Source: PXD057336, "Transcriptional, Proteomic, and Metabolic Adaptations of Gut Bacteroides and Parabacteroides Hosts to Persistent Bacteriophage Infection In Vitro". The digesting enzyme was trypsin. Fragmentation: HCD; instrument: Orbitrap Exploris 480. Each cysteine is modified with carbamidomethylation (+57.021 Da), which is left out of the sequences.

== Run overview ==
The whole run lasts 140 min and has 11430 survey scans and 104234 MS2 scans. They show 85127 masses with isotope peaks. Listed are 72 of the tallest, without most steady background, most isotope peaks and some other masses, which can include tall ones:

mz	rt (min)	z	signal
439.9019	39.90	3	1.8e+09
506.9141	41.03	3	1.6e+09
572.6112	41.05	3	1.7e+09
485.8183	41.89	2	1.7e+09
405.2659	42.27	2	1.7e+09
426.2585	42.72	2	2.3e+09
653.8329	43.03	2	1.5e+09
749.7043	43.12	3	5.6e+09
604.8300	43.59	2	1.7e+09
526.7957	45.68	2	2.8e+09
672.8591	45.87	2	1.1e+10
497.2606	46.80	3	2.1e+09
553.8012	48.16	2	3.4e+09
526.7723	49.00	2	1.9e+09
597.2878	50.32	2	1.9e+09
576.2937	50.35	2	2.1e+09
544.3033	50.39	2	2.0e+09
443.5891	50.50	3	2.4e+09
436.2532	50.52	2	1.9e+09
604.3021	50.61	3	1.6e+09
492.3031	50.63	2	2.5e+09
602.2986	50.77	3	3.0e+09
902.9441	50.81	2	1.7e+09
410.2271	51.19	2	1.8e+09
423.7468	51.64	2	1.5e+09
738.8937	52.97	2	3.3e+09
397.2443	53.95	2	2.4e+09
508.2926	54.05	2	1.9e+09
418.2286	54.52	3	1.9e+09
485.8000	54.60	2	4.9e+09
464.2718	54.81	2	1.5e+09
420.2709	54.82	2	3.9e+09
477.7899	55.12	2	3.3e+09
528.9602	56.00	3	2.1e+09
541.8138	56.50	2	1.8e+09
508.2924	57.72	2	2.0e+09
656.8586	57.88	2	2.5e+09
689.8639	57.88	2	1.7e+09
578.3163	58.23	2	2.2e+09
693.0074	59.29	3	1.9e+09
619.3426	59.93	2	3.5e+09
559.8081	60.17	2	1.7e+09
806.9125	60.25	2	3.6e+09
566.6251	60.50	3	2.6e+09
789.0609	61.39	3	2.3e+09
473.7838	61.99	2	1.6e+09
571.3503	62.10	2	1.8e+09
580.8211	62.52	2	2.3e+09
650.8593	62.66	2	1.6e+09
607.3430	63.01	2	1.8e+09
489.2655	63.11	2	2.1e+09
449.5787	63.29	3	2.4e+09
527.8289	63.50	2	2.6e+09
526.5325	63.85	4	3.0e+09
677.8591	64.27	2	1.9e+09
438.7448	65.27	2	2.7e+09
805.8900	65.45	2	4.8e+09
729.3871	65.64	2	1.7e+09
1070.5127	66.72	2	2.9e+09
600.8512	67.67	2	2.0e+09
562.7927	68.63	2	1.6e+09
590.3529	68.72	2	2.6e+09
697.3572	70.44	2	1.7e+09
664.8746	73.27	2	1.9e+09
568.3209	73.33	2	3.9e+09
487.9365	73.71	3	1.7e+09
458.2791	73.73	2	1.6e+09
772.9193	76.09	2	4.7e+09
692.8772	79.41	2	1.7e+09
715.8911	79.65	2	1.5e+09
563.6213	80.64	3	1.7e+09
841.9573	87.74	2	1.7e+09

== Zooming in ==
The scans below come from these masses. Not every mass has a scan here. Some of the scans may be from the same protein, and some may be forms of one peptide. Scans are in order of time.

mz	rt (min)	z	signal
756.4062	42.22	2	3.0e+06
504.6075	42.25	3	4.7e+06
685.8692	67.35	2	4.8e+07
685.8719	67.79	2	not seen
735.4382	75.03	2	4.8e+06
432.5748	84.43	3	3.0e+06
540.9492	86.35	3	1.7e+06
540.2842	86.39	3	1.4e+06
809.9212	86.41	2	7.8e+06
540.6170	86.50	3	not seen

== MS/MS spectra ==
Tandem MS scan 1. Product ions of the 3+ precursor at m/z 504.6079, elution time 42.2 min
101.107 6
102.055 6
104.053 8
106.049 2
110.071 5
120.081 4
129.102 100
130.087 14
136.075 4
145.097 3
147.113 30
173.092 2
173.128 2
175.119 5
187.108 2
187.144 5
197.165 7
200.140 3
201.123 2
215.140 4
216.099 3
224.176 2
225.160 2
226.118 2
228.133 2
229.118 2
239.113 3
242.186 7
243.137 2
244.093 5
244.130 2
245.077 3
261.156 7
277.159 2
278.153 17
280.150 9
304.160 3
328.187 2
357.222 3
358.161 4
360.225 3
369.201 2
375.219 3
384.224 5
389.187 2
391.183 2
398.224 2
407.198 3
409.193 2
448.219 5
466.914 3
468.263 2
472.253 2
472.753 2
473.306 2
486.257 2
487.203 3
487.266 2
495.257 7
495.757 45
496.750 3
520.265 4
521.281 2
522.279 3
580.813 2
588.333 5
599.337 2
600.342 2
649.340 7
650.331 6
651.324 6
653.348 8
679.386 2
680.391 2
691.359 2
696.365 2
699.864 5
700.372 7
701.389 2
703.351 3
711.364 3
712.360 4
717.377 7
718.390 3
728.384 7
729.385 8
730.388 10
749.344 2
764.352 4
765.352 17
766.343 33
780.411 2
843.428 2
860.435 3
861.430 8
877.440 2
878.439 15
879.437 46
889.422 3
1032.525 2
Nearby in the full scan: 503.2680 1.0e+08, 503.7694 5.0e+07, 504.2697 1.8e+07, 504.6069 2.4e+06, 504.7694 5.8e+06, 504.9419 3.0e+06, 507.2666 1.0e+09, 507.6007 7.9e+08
Fragment ions: {"101.107": "imm(K)", "102.055": "imm(E)", "110.071": "imm(H)", "129.102": "y1-H2O", "130.087": "y1-NH3", "147.113": "y1", "187.144": "a2", "215.140": "b2", "244.130": "y2-NH3", "261.156": "y2", "360.225": "y3", "398.224": "b7^2+", "466.914": "y12^3+", "473.306": "y4", "520.265": "b9^2+", "580.813": "y10^2+", "588.333": "y5", "649.340": "y11^2+", "691.359": "y12-NH3^2+", "696.365": "b6", "699.864": "y12^2+", "700.372": "y12^2+ isotope", "717.377": "y6", "1032.525": "y9"}
Rank 1: ITHKDTVEDLVNK
Chance of being right: 85%
Close rivals: ITHKDSIEDLVNK [10%]
The evidence is split between these peptides.
Protein: Formyltetrahydrofolate deformylase (purU, A0A412Y0J6, Bacteroides intestinalis)
Probably co-isolated: KLDEIEMK (2+, m/z 503.27): b2 242.186, y2 278.153, y3 407.198, b4 486.257, b5 599.337, b6 728.384, y6 764.352

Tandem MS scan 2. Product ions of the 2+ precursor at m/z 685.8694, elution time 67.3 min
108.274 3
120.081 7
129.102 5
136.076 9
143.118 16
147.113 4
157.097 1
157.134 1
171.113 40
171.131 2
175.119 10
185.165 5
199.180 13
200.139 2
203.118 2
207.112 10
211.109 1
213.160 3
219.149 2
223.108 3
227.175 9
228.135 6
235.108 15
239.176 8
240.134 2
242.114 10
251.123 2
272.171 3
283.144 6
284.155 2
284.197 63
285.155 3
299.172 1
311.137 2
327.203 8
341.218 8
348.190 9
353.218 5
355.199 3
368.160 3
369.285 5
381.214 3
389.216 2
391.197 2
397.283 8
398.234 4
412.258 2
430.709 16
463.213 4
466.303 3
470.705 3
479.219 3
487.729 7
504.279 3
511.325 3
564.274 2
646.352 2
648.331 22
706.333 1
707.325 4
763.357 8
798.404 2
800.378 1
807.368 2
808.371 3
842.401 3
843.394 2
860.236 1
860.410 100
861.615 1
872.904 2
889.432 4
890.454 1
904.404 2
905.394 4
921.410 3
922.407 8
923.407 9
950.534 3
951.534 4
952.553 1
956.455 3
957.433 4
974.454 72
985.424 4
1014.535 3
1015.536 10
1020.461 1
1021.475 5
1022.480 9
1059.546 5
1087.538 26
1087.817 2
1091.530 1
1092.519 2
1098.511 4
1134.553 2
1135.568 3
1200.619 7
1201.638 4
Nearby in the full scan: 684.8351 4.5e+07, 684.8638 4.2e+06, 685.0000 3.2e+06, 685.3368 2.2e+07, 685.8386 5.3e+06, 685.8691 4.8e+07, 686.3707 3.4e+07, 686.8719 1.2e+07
Fragment ions: {"143.118": "a2", "171.113": "b2", "175.119": "y1", "185.165": "int VL-CO", "199.180": "int LI-CO", "200.139": "int IN-CO", "213.160": "int VL", "227.175": "int LI", "228.135": "int IN", "284.197": "b3", "341.218": "int LIN", "369.285": "a4", "391.197": "y3", "397.283": "b4", "430.709": "y8^2+", "479.219": "y9-NH3^2+", "487.729": "y9^2+", "504.279": "y4", "511.325": "b5", "648.331": "y6", "763.357": "y7", "842.401": "y8-H2O", "860.410": "y8", "957.433": "y9-NH3", "974.454": "y9", "1087.538": "y10", "1200.619": "y11"}
Rank 1: AVLINPDGSLTDR
Chance of being right: 99%
Protein: Oxidoreductase, short chain dehydrogenase/reductase family protein (DW712_10795, A0A139LFJ4, Bacteroides intestinalis)

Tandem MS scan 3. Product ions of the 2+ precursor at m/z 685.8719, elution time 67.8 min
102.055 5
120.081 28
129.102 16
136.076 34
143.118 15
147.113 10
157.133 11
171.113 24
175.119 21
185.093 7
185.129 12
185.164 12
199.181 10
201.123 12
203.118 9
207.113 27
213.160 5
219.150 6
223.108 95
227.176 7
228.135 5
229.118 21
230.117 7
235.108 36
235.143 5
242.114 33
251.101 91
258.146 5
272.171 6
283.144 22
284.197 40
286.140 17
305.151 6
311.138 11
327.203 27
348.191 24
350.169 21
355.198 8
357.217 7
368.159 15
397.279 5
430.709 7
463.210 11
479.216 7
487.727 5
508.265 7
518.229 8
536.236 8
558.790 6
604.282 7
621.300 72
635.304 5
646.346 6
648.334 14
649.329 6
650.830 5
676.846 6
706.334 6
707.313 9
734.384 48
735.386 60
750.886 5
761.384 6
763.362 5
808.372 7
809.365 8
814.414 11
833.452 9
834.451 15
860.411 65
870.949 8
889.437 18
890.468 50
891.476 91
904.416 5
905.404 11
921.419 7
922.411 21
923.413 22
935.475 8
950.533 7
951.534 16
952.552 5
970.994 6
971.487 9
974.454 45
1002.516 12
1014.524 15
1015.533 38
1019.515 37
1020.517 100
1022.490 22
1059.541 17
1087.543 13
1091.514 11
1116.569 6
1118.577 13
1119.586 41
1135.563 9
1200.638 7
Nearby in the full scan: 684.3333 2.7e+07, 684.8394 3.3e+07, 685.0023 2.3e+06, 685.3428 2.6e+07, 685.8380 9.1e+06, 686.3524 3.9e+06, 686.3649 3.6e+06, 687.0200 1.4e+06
The same precursor as scan 2 and at about the same time. The peaks in common include that scan's y6, y7, y8, y8^2+, y9, y9^2+, y10 and y11.
Fragment ions: {"143.118": "a2", "171.113": "b2", "175.119": "y1", "284.197": "b3", "397.279": "b4", "430.709": "y8^2+", "479.216": "y9-NH3^2+", "487.727": "y9^2+", "648.334": "y6", "763.362": "y7", "860.411": "y8", "974.454": "y9", "1087.543": "y10", "1200.638": "y11"}
Rank 1: AVLINPDGSLTDR
Chance of being right: 90%
Protein: Oxidoreductase, short chain dehydrogenase/reductase family protein (DW712_10795, A0A139LFJ4, Bacteroides intestinalis)
Probably co-isolated: SYVEGVLPYGER (2+, m/z 684.84): b2 251.101, b3 350.169, b5 536.236, y5 621.300, b6 635.304, y6 734.384, y7 833.452, y8 890.468, y9 1019.515

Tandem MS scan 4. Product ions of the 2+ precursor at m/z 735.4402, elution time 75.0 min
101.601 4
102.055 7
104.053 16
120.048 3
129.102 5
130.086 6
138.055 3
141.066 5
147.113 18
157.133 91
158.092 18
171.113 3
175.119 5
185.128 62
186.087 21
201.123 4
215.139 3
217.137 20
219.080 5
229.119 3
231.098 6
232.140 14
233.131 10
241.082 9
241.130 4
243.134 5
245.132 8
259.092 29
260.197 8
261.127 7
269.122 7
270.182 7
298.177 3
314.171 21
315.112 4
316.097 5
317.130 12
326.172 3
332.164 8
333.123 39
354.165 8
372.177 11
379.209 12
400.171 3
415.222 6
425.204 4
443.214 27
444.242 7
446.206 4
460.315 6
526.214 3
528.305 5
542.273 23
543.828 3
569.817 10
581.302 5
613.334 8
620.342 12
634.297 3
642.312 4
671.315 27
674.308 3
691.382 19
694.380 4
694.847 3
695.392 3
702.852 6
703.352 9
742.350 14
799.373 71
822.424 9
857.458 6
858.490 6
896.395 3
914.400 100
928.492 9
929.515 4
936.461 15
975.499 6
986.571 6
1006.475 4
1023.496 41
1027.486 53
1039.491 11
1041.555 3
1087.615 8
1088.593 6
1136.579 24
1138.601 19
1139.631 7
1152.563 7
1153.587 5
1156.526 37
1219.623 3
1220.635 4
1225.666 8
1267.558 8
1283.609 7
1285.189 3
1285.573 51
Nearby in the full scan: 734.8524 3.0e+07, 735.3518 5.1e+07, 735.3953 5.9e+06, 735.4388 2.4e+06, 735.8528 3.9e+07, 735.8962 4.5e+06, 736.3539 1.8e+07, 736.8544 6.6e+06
Fragment ions: {"129.102": "y1-H2O", "130.086": "y1-NH3", "147.113": "y1", "171.113": "b2", "201.123": "y2-NH3", "270.182": "b3", "986.571": "y12", "1087.615": "y13", "1139.631": "b14"}
Rank 1: VAVITGAGGVLGGSIAK
Chance of being right: 45%
Close rivals: none of these [55%]
Protein: Oxidoreductase, short chain dehydrogenase/reductase family protein (DW712_10795, A0A139LFJ4, Bacteroides intestinalis), if the peptide is right
Probably co-isolated: AIEELDGAEYFGR (2+, m/z 735.35): y1 175.119, b2 185.128, y2 232.140, b3 314.171, y3 379.209, b4 443.214, y4 542.273, y5 671.315, y6 742.350, y7 799.373, y8 914.400, y9 1027.486, y10 1156.526, y11 1285.573

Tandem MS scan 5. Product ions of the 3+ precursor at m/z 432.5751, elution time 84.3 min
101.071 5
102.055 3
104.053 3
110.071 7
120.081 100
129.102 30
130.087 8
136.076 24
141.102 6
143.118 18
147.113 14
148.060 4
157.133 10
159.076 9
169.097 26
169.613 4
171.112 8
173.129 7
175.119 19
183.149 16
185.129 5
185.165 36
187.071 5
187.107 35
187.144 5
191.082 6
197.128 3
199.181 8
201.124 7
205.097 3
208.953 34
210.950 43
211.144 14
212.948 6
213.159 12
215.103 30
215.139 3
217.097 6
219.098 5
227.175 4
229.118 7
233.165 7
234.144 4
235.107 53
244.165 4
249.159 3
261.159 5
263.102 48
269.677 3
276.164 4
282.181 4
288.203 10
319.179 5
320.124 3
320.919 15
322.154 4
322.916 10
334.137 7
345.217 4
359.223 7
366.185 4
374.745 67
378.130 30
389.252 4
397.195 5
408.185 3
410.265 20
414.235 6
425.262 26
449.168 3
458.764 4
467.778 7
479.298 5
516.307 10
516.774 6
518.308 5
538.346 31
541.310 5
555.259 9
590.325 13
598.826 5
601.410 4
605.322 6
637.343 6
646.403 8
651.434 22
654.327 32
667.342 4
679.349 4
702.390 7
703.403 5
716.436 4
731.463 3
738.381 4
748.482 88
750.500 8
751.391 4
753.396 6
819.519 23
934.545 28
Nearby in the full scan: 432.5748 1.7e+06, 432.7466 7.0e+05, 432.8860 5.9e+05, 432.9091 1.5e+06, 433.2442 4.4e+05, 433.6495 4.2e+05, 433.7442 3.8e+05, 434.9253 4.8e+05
Fragment ions: {"110.071": "imm(H)", "120.081": "imm(F)", "141.102": "int AP-CO", "159.076": "int DA-CO", "169.097": "int AP", "175.119": "y1", "183.149": "int PL-CO", "187.071": "int DA", "187.107": "a2", "199.181": "int LL-CO", "211.144": "int PL", "215.103": "b2", "227.175": "int LL", "235.107": "int DF-CO", "263.102": "int DF", "269.677": "y4^2+", "282.181": "int APL", "288.203": "y2", "374.745": "y6^2+", "378.130": "int DFD", "410.265": "y7^2+", "425.262": "y3", "449.168": "int DFDA", "467.778": "y8^2+", "538.346": "y4", "541.310": "y9^2+", "598.826": "y10^2+", "651.434": "y5", "731.463": "y6-NH3", "748.482": "y6", "819.519": "y7", "934.545": "y8"}
Rank 1: VDFDAPLLHLR
Chance of being right: 99%
Protein: RagB/SusD family nutrient uptake outer membrane protein (DWX27_11930, A0AAQ0LNH8, Bacteroides intestinalis)

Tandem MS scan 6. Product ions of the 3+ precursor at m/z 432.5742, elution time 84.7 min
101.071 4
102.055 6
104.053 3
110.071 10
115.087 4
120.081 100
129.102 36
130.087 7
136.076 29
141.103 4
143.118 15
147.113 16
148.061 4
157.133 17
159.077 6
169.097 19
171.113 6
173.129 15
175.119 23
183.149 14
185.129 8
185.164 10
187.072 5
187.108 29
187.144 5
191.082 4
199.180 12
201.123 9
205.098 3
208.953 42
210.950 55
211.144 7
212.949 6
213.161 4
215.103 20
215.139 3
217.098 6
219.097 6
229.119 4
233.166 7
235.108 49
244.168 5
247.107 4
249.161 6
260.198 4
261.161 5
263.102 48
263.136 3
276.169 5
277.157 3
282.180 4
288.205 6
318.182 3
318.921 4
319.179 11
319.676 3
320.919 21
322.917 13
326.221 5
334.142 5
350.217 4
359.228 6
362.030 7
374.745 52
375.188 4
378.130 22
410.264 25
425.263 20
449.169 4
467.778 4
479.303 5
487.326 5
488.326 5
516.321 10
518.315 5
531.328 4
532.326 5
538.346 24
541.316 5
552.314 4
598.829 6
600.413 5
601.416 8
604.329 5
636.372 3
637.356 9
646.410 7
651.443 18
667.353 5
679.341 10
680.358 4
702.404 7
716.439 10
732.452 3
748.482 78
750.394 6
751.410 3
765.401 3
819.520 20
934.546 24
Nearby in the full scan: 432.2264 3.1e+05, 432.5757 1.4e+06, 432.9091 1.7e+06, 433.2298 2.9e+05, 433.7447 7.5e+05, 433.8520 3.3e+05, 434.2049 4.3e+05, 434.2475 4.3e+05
Same precursor as scan 5 and at about the same time. Shared peaks include scan 5's y6, y6^2+, y7, y7^2+, y8, y8^2+, y9^2+ and y10^2+.
Fragment ions: {"110.071": "imm(H)", "120.081": "imm(F)", "175.119": "y1", "187.108": "a2", "215.103": "b2", "261.161": "y4-NH3^2+", "282.180": "int APL", "288.205": "y2", "326.221": "y5^2+", "334.142": "int FDA", "374.745": "y6^2+", "378.130": "int DFD", "410.264": "y7^2+", "425.263": "y3", "449.169": "int DFDA", "467.778": "y8^2+", "538.346": "y4", "541.316": "y9^2+", "598.829": "y10^2+", "748.482": "y6", "819.520": "y7", "934.546": "y8"}
Rank 1: VDFDAPLLHLR
Chance of being right: 99%
Protein: RagB/SusD family nutrient uptake outer membrane protein (DWX27_11930, A0AAQ0LNH8, Bacteroides intestinalis)

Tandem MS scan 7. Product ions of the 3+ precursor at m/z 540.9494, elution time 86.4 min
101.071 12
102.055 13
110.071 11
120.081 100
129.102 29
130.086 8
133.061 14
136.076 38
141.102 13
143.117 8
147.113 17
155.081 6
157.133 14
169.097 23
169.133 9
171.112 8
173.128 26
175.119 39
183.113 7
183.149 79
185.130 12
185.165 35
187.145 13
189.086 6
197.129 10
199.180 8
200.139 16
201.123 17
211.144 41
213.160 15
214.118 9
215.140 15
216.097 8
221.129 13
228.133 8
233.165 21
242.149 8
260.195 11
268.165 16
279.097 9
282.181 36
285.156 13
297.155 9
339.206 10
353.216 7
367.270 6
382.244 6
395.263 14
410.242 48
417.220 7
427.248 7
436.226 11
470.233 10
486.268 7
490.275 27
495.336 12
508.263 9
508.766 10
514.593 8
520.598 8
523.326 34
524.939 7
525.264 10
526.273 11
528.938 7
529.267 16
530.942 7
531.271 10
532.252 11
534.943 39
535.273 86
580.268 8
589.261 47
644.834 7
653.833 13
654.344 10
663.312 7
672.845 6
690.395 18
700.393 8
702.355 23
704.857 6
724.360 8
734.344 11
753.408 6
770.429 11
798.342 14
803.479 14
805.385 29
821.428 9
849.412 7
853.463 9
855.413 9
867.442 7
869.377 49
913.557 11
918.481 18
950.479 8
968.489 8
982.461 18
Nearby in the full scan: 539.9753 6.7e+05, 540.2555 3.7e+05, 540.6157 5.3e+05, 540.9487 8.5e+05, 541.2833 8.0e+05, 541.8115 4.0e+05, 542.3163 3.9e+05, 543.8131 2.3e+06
Fragment ions: {"101.071": "imm(Q)", "120.081": "imm(F)", "175.119": "y1", "214.118": "b2", "285.156": "b3", "417.220": "y3", "532.252": "y4", "589.261": "y5", "702.355": "y6", "753.408": "b8-NH3", "770.429": "b8", "849.412": "y7"}
Rank 1: VNAIAPGFFIGDQNR picked at isotope +2
Chance of being right: 80%
Close rivals: none of these [20%]
Protein: Oxidoreductase, short chain dehydrogenase/reductase family protein (DW712_10795, A0A139LFJ4, Bacteroides intestinalis), if the peptide is right

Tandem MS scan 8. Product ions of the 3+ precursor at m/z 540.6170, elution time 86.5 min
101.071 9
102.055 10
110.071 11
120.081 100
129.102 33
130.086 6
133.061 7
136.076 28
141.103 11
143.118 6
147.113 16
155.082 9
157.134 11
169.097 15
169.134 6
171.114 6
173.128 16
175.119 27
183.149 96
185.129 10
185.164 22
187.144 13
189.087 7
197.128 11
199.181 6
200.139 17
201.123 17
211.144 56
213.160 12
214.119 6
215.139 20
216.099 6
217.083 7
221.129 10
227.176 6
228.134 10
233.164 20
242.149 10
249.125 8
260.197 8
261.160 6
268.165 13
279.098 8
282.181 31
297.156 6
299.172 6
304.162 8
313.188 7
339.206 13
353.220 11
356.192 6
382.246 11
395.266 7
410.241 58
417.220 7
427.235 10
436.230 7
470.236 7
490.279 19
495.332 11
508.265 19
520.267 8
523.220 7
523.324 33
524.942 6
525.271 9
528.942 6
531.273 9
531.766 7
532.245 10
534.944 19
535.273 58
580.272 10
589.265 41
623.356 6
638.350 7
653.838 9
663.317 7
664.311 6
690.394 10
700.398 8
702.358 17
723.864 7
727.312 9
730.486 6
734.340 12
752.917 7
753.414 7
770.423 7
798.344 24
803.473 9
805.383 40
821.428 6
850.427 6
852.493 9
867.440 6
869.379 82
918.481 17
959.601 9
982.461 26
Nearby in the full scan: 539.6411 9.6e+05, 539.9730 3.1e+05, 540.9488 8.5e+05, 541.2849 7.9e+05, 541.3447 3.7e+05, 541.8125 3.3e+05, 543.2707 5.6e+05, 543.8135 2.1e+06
Fragment ions: {"101.071": "imm(Q)", "120.081": "imm(F)", "175.119": "y1", "214.119": "b2", "417.220": "y3", "532.245": "y4", "589.265": "y5", "623.356": "b7", "702.358": "y6", "770.423": "b8"}
Rank 1: VNAIAPGFFIGDQNR picked at isotope +1
Chance of being right: 85%
Close rivals: none of these [15%]
Protein: Oxidoreductase, short chain dehydrogenase/reductase family protein (DW712_10795, A0A139LFJ4, Bacteroides intestinalis)

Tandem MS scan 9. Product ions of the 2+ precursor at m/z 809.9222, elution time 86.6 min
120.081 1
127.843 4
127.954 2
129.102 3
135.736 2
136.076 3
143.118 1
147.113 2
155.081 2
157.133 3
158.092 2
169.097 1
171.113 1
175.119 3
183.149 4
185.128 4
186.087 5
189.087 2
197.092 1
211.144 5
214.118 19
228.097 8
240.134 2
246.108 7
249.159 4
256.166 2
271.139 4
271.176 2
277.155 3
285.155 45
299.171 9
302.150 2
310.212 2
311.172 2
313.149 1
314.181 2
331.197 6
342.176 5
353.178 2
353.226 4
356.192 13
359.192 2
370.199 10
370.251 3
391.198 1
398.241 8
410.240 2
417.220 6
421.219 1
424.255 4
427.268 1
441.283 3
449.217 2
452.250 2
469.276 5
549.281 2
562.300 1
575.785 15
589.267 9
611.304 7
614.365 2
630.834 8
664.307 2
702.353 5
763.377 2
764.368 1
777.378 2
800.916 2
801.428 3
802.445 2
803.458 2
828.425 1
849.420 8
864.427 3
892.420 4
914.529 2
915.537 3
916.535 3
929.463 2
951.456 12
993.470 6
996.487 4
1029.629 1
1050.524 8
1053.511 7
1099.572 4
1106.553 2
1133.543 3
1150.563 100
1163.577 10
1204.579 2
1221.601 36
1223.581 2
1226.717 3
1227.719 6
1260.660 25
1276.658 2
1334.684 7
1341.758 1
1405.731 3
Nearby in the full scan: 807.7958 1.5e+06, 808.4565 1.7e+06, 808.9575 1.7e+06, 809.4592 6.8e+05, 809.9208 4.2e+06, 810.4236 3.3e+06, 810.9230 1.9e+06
Fragment ions: {"120.081": "imm(F)", "143.118": "int IG-CO", "155.081": "int PG", "157.133": "int AI-CO", "158.092": "y1-NH3", "169.097": "int AP", "171.113": "int IG", "175.119": "y1", "185.128": "int AI", "186.087": "int NA", "197.092": "b2-NH3", "214.118": "b2", "256.166": "int AIA", "285.155": "b3", "299.171": "int NAI", "302.150": "int PGF", "398.241": "b4", "417.220": "y3", "441.283": "a5", "449.217": "int PGFF", "452.250": "b5-NH3", "469.276": "b5", "562.300": "int PGFFI", "575.785": "y10^2+", "589.267": "y5", "611.304": "y11^2+", "702.353": "y6", "800.916": "parent-H2O^2+", "849.420": "y7", "996.487": "y8", "1053.511": "y9", "1133.543": "y10-NH3", "1150.563": "y10", "1204.579": "y11-NH3", "1221.601": "y11", "1334.684": "y12", "1405.731": "y13"}
Rank 1: VNAIAPGFFIGDQNR
Chance of being right: 99%
Protein: Oxidoreductase, short chain dehydrogenase/reductase family protein (DW712_10795, A0A139LFJ4, Bacteroides intestinalis)

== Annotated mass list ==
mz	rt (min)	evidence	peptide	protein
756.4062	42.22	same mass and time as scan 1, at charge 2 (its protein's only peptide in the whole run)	ITHKDTVEDLVNK	purU (rests on one peptide)
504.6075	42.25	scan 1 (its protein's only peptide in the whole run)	ITHKDTVEDLVNK	purU (rests on one peptide)
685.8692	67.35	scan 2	AVLINPDGSLTDR	Oxidoreductase, short chain dehydrogenase/reductase family protein (A0A139LFJ4)
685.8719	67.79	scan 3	AVLINPDGSLTDR	Oxidoreductase, short chain dehydrogenase/reductase family protein (A0A139LFJ4)
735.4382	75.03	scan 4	VAVITGAGGVLGGSIAK (only a guess)	Oxidoreductase, short chain dehydrogenase/reductase family protein (A0A139LFJ4), if the peptide is right
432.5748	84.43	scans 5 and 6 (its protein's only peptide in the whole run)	VDFDAPLLHLR	RagB/SusD family nutrient uptake outer membrane protein (A0AAQ0LNH8) (rests on one peptide)
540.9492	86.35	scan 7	VNAIAPGFFIGDQNR picked at isotope +2 (uncertain)	Oxidoreductase, short chain dehydrogenase/reductase family protein (A0A139LFJ4), if the peptide is right
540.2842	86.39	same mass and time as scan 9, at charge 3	VNAIAPGFFIGDQNR	Oxidoreductase, short chain dehydrogenase/reductase family protein (A0A139LFJ4)
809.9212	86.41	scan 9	VNAIAPGFFIGDQNR	Oxidoreductase, short chain dehydrogenase/reductase family protein (A0A139LFJ4)
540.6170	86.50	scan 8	VNAIAPGFFIGDQNR picked at isotope +1	Oxidoreductase, short chain dehydrogenase/reductase family protein (A0A139LFJ4)

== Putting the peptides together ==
- Scans 2, 3, 8 and 9: 2 peptides of Oxidoreductase, short chain dehydrogenase/reductase family protein (DW712_10795, A0A139LFJ4, Bacteroides intestinalis). These scans cover residues 193-220 of its 271 residues. Scans 4 and 7 may belong here too.